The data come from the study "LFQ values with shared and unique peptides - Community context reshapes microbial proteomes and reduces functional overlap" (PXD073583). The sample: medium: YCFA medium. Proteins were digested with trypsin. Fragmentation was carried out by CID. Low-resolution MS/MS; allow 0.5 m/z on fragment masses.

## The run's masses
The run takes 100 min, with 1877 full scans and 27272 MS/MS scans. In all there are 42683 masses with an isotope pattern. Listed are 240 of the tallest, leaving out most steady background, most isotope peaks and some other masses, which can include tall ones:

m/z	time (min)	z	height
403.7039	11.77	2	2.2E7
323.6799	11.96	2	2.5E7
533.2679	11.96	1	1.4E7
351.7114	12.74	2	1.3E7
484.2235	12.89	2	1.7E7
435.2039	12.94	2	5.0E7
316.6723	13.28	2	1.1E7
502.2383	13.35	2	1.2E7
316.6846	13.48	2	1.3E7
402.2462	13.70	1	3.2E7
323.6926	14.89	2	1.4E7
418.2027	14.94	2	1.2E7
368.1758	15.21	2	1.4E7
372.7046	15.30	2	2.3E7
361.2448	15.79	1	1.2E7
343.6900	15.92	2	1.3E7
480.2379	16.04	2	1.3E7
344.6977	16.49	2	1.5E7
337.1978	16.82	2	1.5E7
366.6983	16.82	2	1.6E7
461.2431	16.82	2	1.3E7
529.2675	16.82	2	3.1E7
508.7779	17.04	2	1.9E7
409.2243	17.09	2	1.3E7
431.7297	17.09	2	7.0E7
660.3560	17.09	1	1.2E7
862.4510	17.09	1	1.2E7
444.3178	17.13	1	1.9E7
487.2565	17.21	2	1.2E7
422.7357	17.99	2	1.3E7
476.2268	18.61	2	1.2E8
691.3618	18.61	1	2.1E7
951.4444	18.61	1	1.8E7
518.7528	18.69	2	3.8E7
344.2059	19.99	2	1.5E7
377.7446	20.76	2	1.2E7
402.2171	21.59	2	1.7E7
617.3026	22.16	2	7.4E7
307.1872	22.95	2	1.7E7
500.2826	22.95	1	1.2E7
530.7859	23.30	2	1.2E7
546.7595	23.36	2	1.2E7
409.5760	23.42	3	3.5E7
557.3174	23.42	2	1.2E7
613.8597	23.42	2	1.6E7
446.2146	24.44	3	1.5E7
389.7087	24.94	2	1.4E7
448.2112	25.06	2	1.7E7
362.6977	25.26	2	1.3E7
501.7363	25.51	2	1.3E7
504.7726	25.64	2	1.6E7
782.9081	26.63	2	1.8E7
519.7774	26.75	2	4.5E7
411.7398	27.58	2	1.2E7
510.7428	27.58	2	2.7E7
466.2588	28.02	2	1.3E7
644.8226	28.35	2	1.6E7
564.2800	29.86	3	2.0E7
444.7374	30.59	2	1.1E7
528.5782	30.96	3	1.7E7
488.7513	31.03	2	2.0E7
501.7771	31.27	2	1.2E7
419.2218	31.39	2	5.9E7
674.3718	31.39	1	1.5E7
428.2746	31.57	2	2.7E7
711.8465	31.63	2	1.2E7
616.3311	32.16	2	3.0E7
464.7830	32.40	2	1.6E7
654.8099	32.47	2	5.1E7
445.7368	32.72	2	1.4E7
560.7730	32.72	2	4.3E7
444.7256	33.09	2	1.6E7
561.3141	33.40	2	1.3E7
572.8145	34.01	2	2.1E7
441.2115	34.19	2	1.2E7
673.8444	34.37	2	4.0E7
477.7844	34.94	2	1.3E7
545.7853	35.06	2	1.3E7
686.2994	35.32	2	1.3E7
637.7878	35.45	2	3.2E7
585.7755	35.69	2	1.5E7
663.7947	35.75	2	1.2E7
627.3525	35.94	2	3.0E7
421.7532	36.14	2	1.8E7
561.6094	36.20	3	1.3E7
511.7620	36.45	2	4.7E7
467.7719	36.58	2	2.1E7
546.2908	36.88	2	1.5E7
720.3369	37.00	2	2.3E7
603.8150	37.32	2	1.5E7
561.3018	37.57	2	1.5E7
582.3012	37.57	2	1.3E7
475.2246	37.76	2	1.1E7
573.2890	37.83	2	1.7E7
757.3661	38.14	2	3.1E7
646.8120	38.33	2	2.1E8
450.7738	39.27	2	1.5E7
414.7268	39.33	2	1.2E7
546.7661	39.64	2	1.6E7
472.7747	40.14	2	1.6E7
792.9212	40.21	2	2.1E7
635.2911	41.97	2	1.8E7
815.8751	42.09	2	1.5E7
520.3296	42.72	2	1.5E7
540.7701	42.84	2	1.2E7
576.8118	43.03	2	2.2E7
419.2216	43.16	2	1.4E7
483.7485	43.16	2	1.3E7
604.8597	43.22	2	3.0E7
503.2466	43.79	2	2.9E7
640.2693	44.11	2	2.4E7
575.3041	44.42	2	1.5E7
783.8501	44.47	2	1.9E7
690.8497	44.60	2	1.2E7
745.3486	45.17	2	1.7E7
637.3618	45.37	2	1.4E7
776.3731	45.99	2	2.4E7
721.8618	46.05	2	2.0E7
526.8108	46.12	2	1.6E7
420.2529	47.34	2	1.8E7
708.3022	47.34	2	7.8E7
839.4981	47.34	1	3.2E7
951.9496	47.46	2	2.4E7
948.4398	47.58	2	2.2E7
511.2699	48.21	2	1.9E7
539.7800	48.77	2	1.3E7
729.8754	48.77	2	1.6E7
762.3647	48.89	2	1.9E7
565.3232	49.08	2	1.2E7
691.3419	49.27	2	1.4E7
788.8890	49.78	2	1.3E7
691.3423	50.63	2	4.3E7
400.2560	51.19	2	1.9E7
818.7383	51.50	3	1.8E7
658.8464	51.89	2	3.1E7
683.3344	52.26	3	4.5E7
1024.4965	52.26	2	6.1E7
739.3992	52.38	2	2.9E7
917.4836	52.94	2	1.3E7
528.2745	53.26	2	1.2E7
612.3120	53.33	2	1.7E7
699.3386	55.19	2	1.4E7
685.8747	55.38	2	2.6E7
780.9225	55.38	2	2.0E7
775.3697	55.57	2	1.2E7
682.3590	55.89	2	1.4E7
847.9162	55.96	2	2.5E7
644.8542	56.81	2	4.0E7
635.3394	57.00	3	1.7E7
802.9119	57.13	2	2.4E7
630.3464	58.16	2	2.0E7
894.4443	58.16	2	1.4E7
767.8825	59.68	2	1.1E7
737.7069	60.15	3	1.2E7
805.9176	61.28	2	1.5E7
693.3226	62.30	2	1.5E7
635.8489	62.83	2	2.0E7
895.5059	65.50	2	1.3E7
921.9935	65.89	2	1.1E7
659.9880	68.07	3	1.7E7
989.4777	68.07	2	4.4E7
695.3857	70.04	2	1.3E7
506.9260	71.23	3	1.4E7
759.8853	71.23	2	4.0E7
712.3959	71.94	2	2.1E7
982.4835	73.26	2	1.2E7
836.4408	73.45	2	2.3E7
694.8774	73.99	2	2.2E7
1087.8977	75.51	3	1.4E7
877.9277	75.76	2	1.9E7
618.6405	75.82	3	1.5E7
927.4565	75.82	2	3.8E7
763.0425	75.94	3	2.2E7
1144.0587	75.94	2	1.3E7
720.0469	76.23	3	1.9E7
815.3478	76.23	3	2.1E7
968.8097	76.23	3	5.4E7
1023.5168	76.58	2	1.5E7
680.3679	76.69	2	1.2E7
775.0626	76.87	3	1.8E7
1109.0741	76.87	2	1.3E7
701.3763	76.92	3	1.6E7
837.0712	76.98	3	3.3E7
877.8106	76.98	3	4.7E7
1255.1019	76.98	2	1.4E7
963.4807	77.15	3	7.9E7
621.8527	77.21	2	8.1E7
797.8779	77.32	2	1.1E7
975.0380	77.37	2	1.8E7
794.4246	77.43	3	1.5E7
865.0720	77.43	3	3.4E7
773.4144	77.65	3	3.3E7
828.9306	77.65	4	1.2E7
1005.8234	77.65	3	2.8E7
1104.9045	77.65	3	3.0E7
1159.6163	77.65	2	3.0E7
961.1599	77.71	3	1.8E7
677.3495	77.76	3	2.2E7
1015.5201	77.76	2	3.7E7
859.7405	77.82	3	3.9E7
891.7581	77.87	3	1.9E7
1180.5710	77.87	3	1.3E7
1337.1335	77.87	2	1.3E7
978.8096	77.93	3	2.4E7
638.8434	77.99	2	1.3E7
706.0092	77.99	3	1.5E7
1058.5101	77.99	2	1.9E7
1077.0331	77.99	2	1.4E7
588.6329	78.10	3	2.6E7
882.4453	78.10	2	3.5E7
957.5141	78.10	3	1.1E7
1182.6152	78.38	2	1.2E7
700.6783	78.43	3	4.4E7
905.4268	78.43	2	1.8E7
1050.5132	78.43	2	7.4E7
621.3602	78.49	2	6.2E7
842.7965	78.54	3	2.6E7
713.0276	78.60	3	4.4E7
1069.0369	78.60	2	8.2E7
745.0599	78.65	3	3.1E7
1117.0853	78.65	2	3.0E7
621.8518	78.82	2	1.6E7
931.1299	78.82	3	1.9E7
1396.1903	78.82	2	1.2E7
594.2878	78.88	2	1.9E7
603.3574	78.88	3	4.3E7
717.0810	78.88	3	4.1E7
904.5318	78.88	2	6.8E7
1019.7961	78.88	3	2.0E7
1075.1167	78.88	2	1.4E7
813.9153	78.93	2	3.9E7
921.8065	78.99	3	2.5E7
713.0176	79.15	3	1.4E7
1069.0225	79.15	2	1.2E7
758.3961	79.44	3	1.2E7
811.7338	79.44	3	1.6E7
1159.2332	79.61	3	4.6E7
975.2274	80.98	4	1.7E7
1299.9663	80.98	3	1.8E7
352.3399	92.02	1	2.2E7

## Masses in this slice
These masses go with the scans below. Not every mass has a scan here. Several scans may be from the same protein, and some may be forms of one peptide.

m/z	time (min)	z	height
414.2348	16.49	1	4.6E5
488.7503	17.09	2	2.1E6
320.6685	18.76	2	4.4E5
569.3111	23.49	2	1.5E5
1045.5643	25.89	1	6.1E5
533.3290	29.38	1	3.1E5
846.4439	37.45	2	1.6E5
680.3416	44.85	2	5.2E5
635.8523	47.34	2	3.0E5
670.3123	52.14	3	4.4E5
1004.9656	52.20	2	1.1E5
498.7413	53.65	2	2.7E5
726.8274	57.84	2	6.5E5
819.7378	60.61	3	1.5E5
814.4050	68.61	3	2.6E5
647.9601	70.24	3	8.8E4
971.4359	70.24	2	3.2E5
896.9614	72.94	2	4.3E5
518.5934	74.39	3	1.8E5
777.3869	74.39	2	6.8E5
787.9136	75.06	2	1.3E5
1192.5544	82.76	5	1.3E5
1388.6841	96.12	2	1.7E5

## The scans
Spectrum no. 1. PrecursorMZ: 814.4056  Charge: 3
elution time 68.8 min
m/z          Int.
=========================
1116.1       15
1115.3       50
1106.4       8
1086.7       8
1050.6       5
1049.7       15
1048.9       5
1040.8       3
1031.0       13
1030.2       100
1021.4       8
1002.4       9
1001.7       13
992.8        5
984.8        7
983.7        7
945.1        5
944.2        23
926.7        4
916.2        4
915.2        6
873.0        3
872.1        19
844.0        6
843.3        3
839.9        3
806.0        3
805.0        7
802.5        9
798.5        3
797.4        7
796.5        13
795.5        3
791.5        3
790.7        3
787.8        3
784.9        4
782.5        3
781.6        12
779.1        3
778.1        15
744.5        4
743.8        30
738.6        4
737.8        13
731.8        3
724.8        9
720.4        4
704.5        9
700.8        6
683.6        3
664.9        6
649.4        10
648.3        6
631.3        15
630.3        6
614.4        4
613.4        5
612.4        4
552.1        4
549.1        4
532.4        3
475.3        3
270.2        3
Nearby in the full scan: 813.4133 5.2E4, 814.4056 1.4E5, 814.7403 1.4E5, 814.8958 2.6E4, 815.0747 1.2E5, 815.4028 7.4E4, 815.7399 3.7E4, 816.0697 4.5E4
Peak assignments:
y6: 795.5
y12^2: 704.5
y13^2: 778.1
y15^2: 872.1
y17^2: 944.2
y18^2: 1001.7
y19^2: 1030.2
y20^2: 1086.7
y20^3: 724.8
y21^2: 1115.3
y21^3: 743.8
y22^3: 781.6
b3: 270.2
b7: 612.4
y5-18: 649.4
Top candidate: VIGIGDGSGMFPIDSSIKDYNQK (confident, 99%)
From: Sugar (Pentulose or hexulose) kinase (SAMN02745229_00879, A0A1M5V5E9, Butyrivibrio fibrisolvens)

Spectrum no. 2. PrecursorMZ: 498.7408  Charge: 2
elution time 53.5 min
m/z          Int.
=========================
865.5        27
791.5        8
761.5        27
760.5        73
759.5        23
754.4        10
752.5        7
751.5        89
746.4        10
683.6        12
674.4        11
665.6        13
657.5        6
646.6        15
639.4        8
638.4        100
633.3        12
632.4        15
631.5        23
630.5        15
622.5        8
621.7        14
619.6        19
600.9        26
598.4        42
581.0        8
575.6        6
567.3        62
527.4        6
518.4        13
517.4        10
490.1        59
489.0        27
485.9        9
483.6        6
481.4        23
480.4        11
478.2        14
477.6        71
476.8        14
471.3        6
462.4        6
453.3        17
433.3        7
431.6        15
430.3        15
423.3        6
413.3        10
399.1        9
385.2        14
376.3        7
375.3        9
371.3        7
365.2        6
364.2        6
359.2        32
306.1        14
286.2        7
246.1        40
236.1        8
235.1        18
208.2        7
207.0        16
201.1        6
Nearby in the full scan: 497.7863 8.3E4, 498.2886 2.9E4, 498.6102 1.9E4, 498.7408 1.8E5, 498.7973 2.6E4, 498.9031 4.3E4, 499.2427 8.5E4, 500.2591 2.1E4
Peak assignments:
y2: 306.1
y3: 453.3
y4: 567.3
y5: 638.4
y6: 751.5
y7: 865.5
y7^2: 433.3
b2: 246.1
b3: 359.2
b4: 430.3
b4-17: 413.3
b5-17: 527.4
b6-17: 674.4
precursor-18^2: 490.1
y5+i: 639.4
y6+i: 752.5
Top candidate: MNLANFMR (confident, 99%)
From: Sugar (Pentulose or hexulose) kinase (SAMN02745229_00879, A0A1M5V5E9, Butyrivibrio fibrisolvens)

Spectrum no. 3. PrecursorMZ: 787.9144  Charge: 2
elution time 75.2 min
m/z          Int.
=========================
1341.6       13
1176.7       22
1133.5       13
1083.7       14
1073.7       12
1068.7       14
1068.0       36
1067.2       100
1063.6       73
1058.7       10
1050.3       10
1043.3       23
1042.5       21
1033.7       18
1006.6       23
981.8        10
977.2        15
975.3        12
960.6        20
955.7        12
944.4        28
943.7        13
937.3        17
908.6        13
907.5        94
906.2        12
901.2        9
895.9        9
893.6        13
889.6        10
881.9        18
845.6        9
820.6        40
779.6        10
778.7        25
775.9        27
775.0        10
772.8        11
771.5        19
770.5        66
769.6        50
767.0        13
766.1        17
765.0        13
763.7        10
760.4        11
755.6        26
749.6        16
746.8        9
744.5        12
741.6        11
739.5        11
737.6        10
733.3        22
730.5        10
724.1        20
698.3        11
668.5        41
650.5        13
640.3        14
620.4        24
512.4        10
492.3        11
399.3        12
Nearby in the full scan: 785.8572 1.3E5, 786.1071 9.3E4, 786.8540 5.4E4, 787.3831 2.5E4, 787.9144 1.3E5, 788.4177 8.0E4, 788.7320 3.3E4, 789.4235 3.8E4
Peak assignments:
y4: 492.3
y5: 620.4
y7: 820.6
y8: 907.5
y9: 1006.6
y10: 1063.6
y11: 1176.7
b4: 399.3
b5: 512.4
b7: 668.5
b8: 755.6
b10: 955.7
b11: 1083.7
b7-18: 650.5
y8+i: 908.6
Top candidate: GLDIIGVSSLQDAMR (confident, 99%)
From: DNA repair protein RadA (radA, A0A1M6BDK2, Butyrivibrio fibrisolvens)

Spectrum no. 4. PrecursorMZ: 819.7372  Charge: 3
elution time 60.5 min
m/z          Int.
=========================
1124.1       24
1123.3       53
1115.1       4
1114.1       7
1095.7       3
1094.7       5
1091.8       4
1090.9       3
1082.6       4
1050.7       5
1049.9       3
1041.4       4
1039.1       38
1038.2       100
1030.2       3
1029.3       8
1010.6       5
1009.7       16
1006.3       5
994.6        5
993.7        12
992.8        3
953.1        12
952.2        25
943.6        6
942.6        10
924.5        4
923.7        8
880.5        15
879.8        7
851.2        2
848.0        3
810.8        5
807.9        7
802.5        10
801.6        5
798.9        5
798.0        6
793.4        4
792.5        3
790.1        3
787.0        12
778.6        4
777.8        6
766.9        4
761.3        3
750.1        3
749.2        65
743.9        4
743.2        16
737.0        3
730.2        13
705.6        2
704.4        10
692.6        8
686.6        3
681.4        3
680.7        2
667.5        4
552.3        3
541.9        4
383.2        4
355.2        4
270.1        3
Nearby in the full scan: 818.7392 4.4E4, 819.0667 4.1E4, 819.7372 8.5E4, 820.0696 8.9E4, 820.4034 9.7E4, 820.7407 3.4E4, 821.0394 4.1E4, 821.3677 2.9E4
Relative to scan 1, the neutral mass is about 15.99 Da heavier. Recurring here: scan 1's b3 and y12^2. Moved by the same mass, divided by the ion's charge: scan 1's y17^2 to 952.2, y18^2 to 1009.7, y19^2 to 1038.2, y20^2 to 1094.7, y20^3 to 730.2.
Peak assignments:
y4: 552.3
y9: 1082.6
y12^2: 704.4
y16^2: 923.7
y17^2: 952.2
y18^2: 1009.7
y19^2: 1038.2
y20^2: 1094.7
y20^3: 730.2
y21^2: 1123.3
y21^3: 749.2
y22^3: 787.0
b3: 270.1
b4: 383.2
y21-18^3: 743.2
b8-18: 681.4
Top candidate: VIGIGDGSGM[Oxidation]FPIDSSIKDYNQK (confident, 99%)
From: Sugar (Pentulose or hexulose) kinase (SAMN02745229_00879, A0A1M5V5E9, Butyrivibrio fibrisolvens)

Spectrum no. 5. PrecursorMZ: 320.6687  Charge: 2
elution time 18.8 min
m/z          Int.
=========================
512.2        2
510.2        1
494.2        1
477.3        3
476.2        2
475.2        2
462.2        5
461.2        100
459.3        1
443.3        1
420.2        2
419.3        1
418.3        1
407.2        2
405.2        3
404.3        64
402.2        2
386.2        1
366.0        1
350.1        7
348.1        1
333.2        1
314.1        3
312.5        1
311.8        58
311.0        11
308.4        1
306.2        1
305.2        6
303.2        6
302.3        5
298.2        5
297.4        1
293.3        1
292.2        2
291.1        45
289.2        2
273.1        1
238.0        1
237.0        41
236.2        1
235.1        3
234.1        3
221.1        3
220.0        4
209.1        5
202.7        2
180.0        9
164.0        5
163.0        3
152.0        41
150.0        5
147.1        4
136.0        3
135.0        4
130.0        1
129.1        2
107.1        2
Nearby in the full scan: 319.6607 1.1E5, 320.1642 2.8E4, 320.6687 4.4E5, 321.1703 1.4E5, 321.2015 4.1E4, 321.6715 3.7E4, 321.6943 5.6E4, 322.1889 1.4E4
Peak assignments: -
Top candidate: unknown

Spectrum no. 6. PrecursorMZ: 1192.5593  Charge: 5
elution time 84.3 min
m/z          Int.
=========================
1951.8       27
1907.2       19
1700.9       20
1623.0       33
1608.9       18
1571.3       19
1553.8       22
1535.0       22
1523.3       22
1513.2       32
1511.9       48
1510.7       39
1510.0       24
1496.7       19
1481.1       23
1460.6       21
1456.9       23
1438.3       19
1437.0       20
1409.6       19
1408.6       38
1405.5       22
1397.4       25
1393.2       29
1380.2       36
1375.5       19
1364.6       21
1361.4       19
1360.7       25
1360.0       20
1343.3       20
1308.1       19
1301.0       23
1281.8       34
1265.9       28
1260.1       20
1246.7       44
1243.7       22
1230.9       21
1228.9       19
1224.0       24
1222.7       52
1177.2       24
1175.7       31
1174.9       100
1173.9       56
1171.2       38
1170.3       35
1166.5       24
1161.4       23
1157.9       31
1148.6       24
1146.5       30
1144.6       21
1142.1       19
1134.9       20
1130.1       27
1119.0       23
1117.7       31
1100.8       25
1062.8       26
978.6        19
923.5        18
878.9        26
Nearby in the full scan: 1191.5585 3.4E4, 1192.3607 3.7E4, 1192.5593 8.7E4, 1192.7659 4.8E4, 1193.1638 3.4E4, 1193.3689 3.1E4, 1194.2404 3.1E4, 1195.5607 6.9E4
Peak assignments: -
Top candidate: not identified

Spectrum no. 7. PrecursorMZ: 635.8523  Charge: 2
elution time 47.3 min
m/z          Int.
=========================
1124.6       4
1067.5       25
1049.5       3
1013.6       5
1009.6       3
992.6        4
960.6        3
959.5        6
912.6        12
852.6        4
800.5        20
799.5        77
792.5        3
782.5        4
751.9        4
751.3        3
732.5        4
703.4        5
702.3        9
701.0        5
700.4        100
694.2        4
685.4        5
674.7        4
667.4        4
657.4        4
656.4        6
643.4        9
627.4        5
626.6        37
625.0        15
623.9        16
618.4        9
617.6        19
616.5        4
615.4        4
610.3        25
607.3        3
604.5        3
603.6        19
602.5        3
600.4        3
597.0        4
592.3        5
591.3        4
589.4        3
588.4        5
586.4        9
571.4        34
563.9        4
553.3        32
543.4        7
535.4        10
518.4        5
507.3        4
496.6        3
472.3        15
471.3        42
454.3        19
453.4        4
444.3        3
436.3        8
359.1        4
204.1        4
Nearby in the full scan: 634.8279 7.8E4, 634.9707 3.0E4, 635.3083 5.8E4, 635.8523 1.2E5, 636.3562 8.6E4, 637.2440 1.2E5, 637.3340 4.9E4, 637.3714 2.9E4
Peak assignments:
y2: 204.1
y5: 471.3
y6: 586.4
y7: 643.4
y8: 700.4
y9: 799.5
y10: 912.6
y11: 1013.6
y11^2: 507.3
y12^2: 563.9
y13^2: 607.3
b4: 359.1
b5: 472.3
b6: 571.4
b8: 685.4
b9: 800.5
b12: 1067.5
b13: 1124.6
y5-18: 453.4
b6-18: 553.3
b7-18: 610.3
b8-18: 667.4
a5: 444.3
a6: 543.4
a7: 600.4
b5-18 or y5-17: 454.3
precursor-18^2: 626.6
Top candidate: GSLTLVGGDPGIGK (confident, 99%)
From: DNA repair protein RadA (radA, A0A1M6BDK2, Butyrivibrio fibrisolvens)

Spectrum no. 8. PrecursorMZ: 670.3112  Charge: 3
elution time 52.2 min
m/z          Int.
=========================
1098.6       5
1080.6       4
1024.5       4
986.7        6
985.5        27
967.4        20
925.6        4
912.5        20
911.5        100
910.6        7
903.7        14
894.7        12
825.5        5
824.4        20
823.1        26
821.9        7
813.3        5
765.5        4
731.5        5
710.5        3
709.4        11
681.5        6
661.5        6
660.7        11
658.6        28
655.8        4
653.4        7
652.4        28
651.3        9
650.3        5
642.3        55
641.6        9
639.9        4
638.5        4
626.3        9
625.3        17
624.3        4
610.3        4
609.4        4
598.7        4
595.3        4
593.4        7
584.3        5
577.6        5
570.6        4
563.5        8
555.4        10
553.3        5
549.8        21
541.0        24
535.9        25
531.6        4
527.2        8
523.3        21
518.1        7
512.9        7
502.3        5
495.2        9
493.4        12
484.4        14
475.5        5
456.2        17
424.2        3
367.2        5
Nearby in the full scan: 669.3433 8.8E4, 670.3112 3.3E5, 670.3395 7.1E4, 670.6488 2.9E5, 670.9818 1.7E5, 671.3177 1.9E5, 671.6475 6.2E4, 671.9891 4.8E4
Peak assignments:
y3: 367.2
y5: 595.3
y6: 709.4
y8: 911.5
y8^2: 456.2
y9: 1024.5
y9^2: 512.9
b9: 985.5
b9^2: 493.4
b10: 1098.6
b10^2: 549.8
b11^2: 593.4
b12^2: 651.3
b14^2: 765.5
b15^2: 821.9
b16^2: 903.7
b9-18: 967.4
b9-18^2: 484.4
b10-18: 1080.6
b10-18^2: 541.0
b16-18^2: 894.7
y6+i: 710.5
y8+i: 912.5
b9+i: 986.7
Top candidate: EFAHLTGNDISDNDLYGK (confident, 99%)
From: Sugar (Pentulose or hexulose) kinase (SAMN02745229_00879, A0A1M5V5E9, Butyrivibrio fibrisolvens)

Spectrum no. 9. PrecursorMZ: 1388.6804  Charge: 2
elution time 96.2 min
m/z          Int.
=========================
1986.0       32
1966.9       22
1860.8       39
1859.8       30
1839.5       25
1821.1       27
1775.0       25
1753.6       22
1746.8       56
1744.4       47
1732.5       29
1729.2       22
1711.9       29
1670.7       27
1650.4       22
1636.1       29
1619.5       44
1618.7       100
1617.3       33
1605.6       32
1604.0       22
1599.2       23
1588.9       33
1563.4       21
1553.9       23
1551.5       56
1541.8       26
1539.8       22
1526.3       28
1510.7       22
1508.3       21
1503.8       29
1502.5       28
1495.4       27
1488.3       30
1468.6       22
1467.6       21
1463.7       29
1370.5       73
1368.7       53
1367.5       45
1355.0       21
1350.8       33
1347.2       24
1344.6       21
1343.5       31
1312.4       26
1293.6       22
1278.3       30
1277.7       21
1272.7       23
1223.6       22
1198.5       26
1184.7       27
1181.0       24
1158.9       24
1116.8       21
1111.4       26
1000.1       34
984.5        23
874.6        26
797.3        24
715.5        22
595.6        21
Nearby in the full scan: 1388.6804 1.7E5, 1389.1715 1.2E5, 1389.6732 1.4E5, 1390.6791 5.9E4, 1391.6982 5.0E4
Peak assignments: -
Top candidate: unidentified

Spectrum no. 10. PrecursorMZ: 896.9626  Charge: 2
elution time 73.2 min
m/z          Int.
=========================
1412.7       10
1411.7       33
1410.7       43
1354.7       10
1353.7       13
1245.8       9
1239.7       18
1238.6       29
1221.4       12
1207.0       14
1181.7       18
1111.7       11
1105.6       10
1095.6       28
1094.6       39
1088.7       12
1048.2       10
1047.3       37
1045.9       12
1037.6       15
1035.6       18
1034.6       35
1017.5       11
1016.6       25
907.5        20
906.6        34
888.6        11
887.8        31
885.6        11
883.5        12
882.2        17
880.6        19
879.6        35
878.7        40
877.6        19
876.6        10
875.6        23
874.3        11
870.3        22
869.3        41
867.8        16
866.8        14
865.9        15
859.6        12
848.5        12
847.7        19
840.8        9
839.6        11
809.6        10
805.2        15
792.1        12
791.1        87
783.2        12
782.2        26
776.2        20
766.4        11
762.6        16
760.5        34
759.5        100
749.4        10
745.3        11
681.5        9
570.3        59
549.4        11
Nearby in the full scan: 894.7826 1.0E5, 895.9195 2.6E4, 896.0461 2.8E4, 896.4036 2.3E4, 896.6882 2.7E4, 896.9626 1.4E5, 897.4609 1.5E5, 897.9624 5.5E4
Peak assignments:
y5: 549.4
y7: 759.5
y8: 906.6
y9: 1037.6
y10: 1094.6
y11: 1181.7
y12: 1238.6
y13: 1353.7
y14: 1410.7
y15^2: 762.6
y16^2: 791.1
b11: 1034.6
b8-18: 681.5
b11-18: 1016.6
precursor-18^2: 887.8
y7+i: 760.5
y8+i: 907.5
b11-18+i: 1017.5
b11+i: 1035.6
y10+i: 1095.6
y12+i: 1239.7
y13+i: 1354.7
y14+i: 1411.7
Top candidate: VIGIGDGSGMFPIDSSIK (confident, 99%)
From: Sugar (Pentulose or hexulose) kinase (SAMN02745229_00879, A0A1M5V5E9, Butyrivibrio fibrisolvens)

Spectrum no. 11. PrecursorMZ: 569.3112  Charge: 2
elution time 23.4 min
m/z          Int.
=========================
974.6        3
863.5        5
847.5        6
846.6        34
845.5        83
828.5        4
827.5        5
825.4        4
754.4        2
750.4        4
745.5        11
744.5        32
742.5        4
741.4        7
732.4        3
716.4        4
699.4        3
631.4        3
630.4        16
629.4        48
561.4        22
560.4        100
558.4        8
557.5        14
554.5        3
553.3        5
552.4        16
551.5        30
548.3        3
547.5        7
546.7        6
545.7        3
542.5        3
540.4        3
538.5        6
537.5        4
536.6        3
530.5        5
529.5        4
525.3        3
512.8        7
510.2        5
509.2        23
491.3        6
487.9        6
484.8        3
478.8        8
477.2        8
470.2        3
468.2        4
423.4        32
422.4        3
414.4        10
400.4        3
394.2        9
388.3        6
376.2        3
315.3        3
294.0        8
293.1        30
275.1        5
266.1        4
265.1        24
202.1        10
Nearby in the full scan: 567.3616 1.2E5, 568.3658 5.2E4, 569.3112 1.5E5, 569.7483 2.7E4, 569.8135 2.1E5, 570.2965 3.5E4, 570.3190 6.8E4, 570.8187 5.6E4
Peak assignments: -
Top candidate: no confident match

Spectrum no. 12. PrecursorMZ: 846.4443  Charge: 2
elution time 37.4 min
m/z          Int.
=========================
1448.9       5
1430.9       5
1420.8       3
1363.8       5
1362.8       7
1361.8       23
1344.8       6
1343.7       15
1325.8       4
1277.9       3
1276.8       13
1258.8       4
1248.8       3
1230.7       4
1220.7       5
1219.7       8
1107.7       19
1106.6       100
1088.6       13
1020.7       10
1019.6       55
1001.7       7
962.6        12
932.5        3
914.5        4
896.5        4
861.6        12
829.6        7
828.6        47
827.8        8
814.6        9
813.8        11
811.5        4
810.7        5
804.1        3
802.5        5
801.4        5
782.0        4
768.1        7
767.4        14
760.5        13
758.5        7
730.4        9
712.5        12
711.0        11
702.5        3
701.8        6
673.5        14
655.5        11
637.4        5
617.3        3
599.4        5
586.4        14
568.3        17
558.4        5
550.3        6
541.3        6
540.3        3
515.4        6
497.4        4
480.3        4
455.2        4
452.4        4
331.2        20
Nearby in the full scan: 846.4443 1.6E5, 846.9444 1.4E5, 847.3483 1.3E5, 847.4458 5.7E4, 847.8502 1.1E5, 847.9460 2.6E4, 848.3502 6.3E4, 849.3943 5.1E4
Peak assignments:
y3: 331.2
y5: 515.4
y8: 760.5
y9: 861.6
y10: 962.6
y11: 1019.6
y12: 1106.6
y13: 1219.7
y14: 1276.8
y16^2: 711.0
y17^2: 767.4
b9: 730.4
b11: 932.5
b15: 1248.8
b16: 1361.8
b17: 1448.9
y5-18: 497.4
y14-18: 1258.8
b6-18: 455.2
b9-18: 712.5
b11-18: 914.5
b15-18: 1230.7
b16-18: 1343.7
b17-18: 1430.9
a7: 558.4
b7-18 or y6-18: 568.3
b7 or y6: 586.4
y7-18 or b8-18: 655.5
y7 or b8: 673.5
b13-18 or y12-18: 1088.6
y11+i: 1020.7
y12+i: 1107.7
y14+i: 1277.9
b16+i: 1362.8
Top candidate: ASLGSGISGTTSSAAISPK (confident, 99%)
From: DNA repair protein RadA (radA, A0A1M6BDK2, Butyrivibrio fibrisolvens)

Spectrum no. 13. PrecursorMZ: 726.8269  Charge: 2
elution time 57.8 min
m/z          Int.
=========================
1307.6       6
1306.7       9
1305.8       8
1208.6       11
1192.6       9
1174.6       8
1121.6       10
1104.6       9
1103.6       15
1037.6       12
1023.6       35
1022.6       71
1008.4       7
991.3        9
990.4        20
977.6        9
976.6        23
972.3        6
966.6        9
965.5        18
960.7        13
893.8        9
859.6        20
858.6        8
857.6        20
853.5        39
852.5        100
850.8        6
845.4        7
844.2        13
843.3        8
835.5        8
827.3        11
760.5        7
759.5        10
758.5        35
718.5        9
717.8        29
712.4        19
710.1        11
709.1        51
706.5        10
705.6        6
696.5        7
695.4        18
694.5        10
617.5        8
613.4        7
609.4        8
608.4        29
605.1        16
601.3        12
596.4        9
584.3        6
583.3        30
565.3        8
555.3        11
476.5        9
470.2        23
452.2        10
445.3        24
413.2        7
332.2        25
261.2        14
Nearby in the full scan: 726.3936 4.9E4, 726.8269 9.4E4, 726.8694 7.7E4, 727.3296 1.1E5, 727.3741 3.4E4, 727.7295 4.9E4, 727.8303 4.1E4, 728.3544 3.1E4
Peak assignments:
y2: 261.2
y3: 332.2
y4: 445.3
y5: 608.4
y7: 852.5
y8: 965.5
y9: 1022.6
y11: 1208.6
y11^2: 605.1
b6: 601.3
b8: 845.4
b9: 1008.4
b10: 1121.6
b11: 1192.6
b4-18: 413.2
b5-18: 470.2
b6-18: 583.3
b7-18: 712.4
b8-18: 827.3
b9-18: 990.4
b10-18: 1103.6
b11-18: 1174.6
precursor-18^2: 717.8
y5+i: 609.4
y7+i: 853.5
y8+i: 966.6
b9-18+i: 991.3
y9+i: 1023.6
b10-18+i: 1104.6
Top candidate: EDGEGLEDYLANK (confident, 99%)
From: Sugar (Pentulose or hexulose) kinase (SAMN02745229_00879, A0A1M5V5E9, Butyrivibrio fibrisolvens)

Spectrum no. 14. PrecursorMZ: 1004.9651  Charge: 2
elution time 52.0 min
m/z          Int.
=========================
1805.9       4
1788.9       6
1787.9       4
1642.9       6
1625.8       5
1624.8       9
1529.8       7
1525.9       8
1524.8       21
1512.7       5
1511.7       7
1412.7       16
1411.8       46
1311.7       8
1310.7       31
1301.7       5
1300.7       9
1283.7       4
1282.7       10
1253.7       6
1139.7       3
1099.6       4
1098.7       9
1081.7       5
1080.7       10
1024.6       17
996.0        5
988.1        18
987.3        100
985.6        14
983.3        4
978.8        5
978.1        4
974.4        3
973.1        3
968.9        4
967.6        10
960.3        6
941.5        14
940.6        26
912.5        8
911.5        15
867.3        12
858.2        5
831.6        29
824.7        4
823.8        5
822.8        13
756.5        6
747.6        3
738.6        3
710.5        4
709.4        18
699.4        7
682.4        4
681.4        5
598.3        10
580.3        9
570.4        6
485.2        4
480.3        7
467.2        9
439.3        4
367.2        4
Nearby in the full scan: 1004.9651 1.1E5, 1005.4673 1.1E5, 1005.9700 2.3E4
Same neutral mass as scan 8, in a different charge state and at about the same time. Shared peaks include scan 8's b9, b10, y3, y6, y8 and y9.
Peak assignments:
y3: 367.2
y4: 480.3
y6: 709.4
y8: 911.5
y9: 1024.6
y10: 1139.7
y11: 1253.7
y12: 1310.7
y13: 1411.8
y14: 1524.8
y15^2: 831.6
y16^2: 867.3
y17^2: 940.6
b4: 485.2
b5: 598.3
b6: 699.4
b7: 756.5
b9: 985.6
b10: 1098.7
b12: 1300.7
b14: 1529.8
b15: 1642.9
b16: 1805.9
y15-18^2: 822.8
b4-18: 467.2
b5-18: 580.3
b6-18: 681.4
b7-18: 738.6
b9-18: 967.6
b10-18: 1080.7
b12-18: 1282.7
b14-18: 1511.7
b15-18: 1624.8
b16-18: 1787.9
b16-17: 1788.9
y6+i: 710.5
y8+i: 912.5
b10+i: 1099.6
b12+i: 1301.7
y12+i: 1311.7
y13+i: 1412.7
y14+i: 1525.9
Top candidate: EFAHLTGNDISDNDLYGK (confident, 99%)
From: Sugar (Pentulose or hexulose) kinase (SAMN02745229_00879, A0A1M5V5E9, Butyrivibrio fibrisolvens)

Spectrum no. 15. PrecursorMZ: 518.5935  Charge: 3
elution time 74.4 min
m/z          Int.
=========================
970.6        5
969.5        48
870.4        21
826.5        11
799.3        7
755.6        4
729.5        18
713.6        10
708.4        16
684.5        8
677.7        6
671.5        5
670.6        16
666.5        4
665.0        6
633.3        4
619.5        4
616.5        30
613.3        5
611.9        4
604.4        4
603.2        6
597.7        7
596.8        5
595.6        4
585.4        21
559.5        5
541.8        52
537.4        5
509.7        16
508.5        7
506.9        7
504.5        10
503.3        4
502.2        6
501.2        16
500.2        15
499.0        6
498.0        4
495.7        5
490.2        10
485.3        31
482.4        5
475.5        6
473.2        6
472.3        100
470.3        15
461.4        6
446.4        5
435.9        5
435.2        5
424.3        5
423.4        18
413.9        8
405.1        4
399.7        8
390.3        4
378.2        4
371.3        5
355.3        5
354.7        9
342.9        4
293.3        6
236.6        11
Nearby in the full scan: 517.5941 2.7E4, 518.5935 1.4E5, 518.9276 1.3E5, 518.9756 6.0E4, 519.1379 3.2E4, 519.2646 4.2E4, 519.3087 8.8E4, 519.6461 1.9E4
Peak assignments:
y4: 472.3
y4^2: 236.6
y5: 585.4
y5^2: 293.3
y6: 684.5
y6^2: 342.9
y7: 755.6
b6: 799.3
b7: 870.4
b8: 969.5
b8^2: 485.3
b9^2: 541.8
y6-18: 666.5
y4+i: 473.2
b8+i: 970.6
Top candidate: FMEDYLAVLPAER (probable, 90%)
From: Sugar (Pentulose or hexulose) kinase (SAMN02745229_00879, A0A1M5V5E9, Butyrivibrio fibrisolvens)

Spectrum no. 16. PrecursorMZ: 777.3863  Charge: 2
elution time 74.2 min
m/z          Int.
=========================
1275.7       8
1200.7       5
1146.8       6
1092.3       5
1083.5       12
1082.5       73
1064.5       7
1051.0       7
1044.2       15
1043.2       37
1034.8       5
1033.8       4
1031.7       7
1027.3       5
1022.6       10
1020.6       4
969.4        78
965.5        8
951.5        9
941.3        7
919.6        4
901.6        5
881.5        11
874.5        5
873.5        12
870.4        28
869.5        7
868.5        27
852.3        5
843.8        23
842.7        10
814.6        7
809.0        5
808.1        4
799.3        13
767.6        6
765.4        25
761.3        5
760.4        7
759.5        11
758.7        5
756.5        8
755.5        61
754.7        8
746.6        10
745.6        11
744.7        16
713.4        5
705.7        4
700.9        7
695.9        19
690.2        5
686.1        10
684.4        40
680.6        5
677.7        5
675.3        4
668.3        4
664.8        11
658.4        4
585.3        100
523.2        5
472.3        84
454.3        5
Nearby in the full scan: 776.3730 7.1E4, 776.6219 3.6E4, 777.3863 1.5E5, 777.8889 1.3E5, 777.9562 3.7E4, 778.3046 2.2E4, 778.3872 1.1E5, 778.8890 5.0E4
The same neutral mass as scan 15, at another charge and at about the same time. Shared peaks include scan 15's b6, b7, b8, y4, y5, y6 and y7.
Peak assignments:
y4: 472.3
y5: 585.3
y6: 684.4
y7: 755.5
y8: 868.5
y9: 1031.7
y11: 1275.7
b4: 523.2
b6: 799.3
b7: 870.4
b8: 969.4
b9: 1082.5
y4-18: 454.3
b5-18: 668.3
b7-18: 852.3
b8-18: 951.5
b9-18: 1064.5
y7+i: 756.5
y8+i: 869.5
b9+i: 1083.5
Top candidate: FMEDYLAVLPAER (confident, 99%)
From: Sugar (Pentulose or hexulose) kinase (SAMN02745229_00879, A0A1M5V5E9, Butyrivibrio fibrisolvens)

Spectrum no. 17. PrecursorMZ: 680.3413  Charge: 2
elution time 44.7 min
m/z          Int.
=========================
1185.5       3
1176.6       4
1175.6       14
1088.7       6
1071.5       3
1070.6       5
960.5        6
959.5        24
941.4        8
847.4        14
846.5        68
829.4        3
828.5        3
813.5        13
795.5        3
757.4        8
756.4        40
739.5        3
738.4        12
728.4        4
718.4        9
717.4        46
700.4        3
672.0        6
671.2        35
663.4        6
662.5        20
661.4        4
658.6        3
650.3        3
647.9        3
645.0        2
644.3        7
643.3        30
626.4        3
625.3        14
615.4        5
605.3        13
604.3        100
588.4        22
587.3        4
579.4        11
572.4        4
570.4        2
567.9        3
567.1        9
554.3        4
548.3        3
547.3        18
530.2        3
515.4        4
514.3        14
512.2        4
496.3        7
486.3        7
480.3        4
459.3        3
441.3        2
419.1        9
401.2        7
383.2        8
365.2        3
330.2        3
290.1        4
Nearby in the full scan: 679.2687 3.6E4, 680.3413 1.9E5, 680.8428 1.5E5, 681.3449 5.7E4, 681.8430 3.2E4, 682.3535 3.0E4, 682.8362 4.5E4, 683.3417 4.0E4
Peak assignments:
y2: 290.1
y3: 419.1
y4: 547.3
y5: 604.3
y6: 717.4
y7: 846.5
y8: 959.5
y8^2: 480.3
y9: 1088.7
y10: 1175.6
y10^2: 588.4
y11^2: 645.0
b5: 514.3
b6: 643.3
b7: 756.4
b8: 813.5
b9: 941.4
b11: 1185.5
y4-17: 530.2
y5-17: 587.3
y6-17: 700.4
y7-18: 828.5
y10-18^2: 579.4
b4-18: 383.2
b5-18: 496.3
b6-18: 625.3
b7-18: 738.4
b8-18: 795.5
a5: 486.3
a6: 615.4
a7: 728.4
precursor-18^2: 671.2
b5+i: 515.4
y4+i: 548.3
y5+i: 605.3
b6-18+i: 626.4
b6+i: 644.3
y6+i: 718.4
b7-18+i: 739.5
b7+i: 757.4
y7+i: 847.4
y8+i: 960.5
y10+i: 1176.6
Top candidate: ALSEIELGQEDR (confident, 99%)
From: DNA repair protein RadA (radA, A0A1M6BDK2, Butyrivibrio fibrisolvens)

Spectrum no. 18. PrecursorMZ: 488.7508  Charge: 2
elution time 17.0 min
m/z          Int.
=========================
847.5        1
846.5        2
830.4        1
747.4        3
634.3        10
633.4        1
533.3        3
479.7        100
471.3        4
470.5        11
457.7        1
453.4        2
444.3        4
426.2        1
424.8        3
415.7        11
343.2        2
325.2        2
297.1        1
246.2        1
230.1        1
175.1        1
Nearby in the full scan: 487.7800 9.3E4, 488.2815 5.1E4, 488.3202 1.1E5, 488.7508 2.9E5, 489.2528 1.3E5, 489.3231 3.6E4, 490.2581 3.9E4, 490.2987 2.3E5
Peak assignments:
y5: 533.3
y6: 634.3
y7: 747.4
y8^2: 424.8
b3: 230.1
b4: 343.2
b5: 444.3
y8-18^2: 415.7
b4-18: 325.2
b5-18: 426.2
precursor-18^2: 479.7
Top candidate: AGTLTEEGAK (confident, 99%)
From: Sugar (Pentulose or hexulose) kinase (SAMN02745229_00879, A0A1M5V5E9, Butyrivibrio fibrisolvens)

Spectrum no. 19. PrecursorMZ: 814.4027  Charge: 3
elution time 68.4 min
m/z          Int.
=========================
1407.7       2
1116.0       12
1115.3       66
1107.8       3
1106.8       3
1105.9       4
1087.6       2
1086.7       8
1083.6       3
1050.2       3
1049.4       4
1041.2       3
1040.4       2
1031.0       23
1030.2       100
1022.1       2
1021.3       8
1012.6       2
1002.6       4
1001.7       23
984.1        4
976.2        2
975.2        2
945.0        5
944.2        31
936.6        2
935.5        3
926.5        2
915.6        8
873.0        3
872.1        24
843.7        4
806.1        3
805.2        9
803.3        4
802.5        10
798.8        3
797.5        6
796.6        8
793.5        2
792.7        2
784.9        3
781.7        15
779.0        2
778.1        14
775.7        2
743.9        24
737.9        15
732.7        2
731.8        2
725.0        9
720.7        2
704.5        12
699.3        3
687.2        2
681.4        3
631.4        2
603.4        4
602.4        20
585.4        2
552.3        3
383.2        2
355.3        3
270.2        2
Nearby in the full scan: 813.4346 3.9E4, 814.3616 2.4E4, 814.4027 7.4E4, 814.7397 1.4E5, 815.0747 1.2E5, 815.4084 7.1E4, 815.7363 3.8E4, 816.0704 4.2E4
Same precursor as scan 1 and at about the same time. Shared peaks include scan 1's y17^2, y18^2, y19^2, y20^2, y20^3, y21^2, y21^3 and y22^3.
Peak assignments:
y4: 552.3
y12: 1407.7
y12^2: 704.5
y13^2: 778.1
y14^2: 843.7
y15^2: 872.1
y16^2: 915.6
y17^2: 944.2
y18^2: 1001.7
y19^2: 1030.2
y20^2: 1086.7
y20^3: 725.0
y21^2: 1115.3
y21^3: 743.9
y22^3: 781.7
b3: 270.2
b4: 383.2
b8: 699.3
y21-18^3: 737.9
a4: 355.3
y19-18^2 or y19-17^2: 1021.3
Top candidate: VIGIGDGSGMFPIDSSIKDYNQK (confident, 99%)
From: Sugar (Pentulose or hexulose) kinase (SAMN02745229_00879, A0A1M5V5E9, Butyrivibrio fibrisolvens)

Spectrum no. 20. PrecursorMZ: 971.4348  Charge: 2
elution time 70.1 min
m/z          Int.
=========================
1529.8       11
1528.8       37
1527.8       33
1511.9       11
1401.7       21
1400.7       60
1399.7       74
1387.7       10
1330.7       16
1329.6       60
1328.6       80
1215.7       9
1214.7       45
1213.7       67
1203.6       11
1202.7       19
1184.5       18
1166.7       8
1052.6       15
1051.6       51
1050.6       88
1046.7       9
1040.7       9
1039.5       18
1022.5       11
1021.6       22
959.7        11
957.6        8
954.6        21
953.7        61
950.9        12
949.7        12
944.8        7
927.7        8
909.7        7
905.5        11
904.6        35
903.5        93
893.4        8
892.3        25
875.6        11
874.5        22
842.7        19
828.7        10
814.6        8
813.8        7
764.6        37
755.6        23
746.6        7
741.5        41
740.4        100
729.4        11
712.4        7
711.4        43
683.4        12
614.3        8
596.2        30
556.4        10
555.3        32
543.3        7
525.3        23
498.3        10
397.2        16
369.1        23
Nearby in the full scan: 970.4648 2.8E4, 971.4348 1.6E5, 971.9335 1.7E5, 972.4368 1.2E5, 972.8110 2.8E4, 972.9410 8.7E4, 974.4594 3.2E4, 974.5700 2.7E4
Peak assignments:
y4: 498.3
y5: 555.3
y6: 683.4
y7: 740.4
y8: 903.5
y9: 1050.6
y10: 1213.7
y11: 1328.6
y12: 1399.7
y13: 1527.8
y13^2: 764.6
y14^2: 813.8
y15^2: 842.7
b5: 543.3
b6: 614.3
b7: 729.4
b8: 892.3
b9: 1039.5
b10: 1202.7
b12: 1387.7
b4-18: 397.2
b5-18: 525.3
b6-18: 596.2
b7-18: 711.4
b8-18: 874.5
b9-18: 1021.6
b10-18: 1184.5
y5+i: 556.4
y7+i: 741.5
b8-18+i: 875.6
b8+i: 893.4
y8+i: 904.6
b9+i: 1040.7
y9+i: 1051.6
b10+i: 1203.6
y10+i: 1214.7
y11+i: 1329.6
y12+i: 1400.7
y13+i: 1528.8
Top candidate: EEGVQADYFYGQGGFFK (confident, 99%)
From: Sugar (Pentulose or hexulose) kinase (SAMN02745229_00879, A0A1M5V5E9, Butyrivibrio fibrisolvens)

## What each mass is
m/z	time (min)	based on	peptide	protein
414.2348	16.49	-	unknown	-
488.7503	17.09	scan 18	AGTLTEEGAK	Sugar (Pentulose or hexulose) kinase (A0A1M5V5E9)
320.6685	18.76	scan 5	unknown	-
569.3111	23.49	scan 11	unknown	-
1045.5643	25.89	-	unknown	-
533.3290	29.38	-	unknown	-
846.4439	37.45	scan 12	ASLGSGISGTTSSAAISPK	radA
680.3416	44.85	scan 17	ALSEIELGQEDR	radA
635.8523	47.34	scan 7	GSLTLVGGDPGIGK	radA
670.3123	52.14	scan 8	EFAHLTGNDISDNDLYGK	Sugar (Pentulose or hexulose) kinase (A0A1M5V5E9)
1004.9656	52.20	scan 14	EFAHLTGNDISDNDLYGK	Sugar (Pentulose or hexulose) kinase (A0A1M5V5E9)
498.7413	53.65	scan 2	MNLANFMR	Sugar (Pentulose or hexulose) kinase (A0A1M5V5E9)
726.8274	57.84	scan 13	EDGEGLEDYLANK	Sugar (Pentulose or hexulose) kinase (A0A1M5V5E9)
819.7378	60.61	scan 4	VIGIGDGSGM[Oxidation]FPIDSSIKDYNQK	Sugar (Pentulose or hexulose) kinase (A0A1M5V5E9)
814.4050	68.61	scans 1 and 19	VIGIGDGSGMFPIDSSIKDYNQK	Sugar (Pentulose or hexulose) kinase (A0A1M5V5E9)
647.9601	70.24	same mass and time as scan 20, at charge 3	EEGVQADYFYGQGGFFK	Sugar (Pentulose or hexulose) kinase (A0A1M5V5E9)
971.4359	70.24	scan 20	EEGVQADYFYGQGGFFK	Sugar (Pentulose or hexulose) kinase (A0A1M5V5E9)
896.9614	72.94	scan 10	VIGIGDGSGMFPIDSSIK	Sugar (Pentulose or hexulose) kinase (A0A1M5V5E9)
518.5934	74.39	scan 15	FMEDYLAVLPAER	Sugar (Pentulose or hexulose) kinase (A0A1M5V5E9)
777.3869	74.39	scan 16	FMEDYLAVLPAER	Sugar (Pentulose or hexulose) kinase (A0A1M5V5E9)
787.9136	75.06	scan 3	GLDIIGVSSLQDAMR	radA
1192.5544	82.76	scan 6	unknown	-
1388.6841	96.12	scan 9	unknown	-

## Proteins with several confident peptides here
- Scans 1, 2, 4, 8, 10, 13, 14, 15, 16, 18, 19 and 20: 8 peptides of Sugar (Pentulose or hexulose) kinase (SAMN02745229_00879, A0A1M5V5E9, Butyrivibrio fibrisolvens). These scans cover residues 173-195, 227-236, 329-346, 391-398, 418-434, 476-488 and 511-523 of its 530 residues.
- Scans 3, 7, 12 and 17: 4 peptides of DNA repair protein RadA (radA, A0A1M6BDK2, Butyrivibrio fibrisolvens). These scans cover residues 48-78, 97-110 and 445-459 of its 461 residues.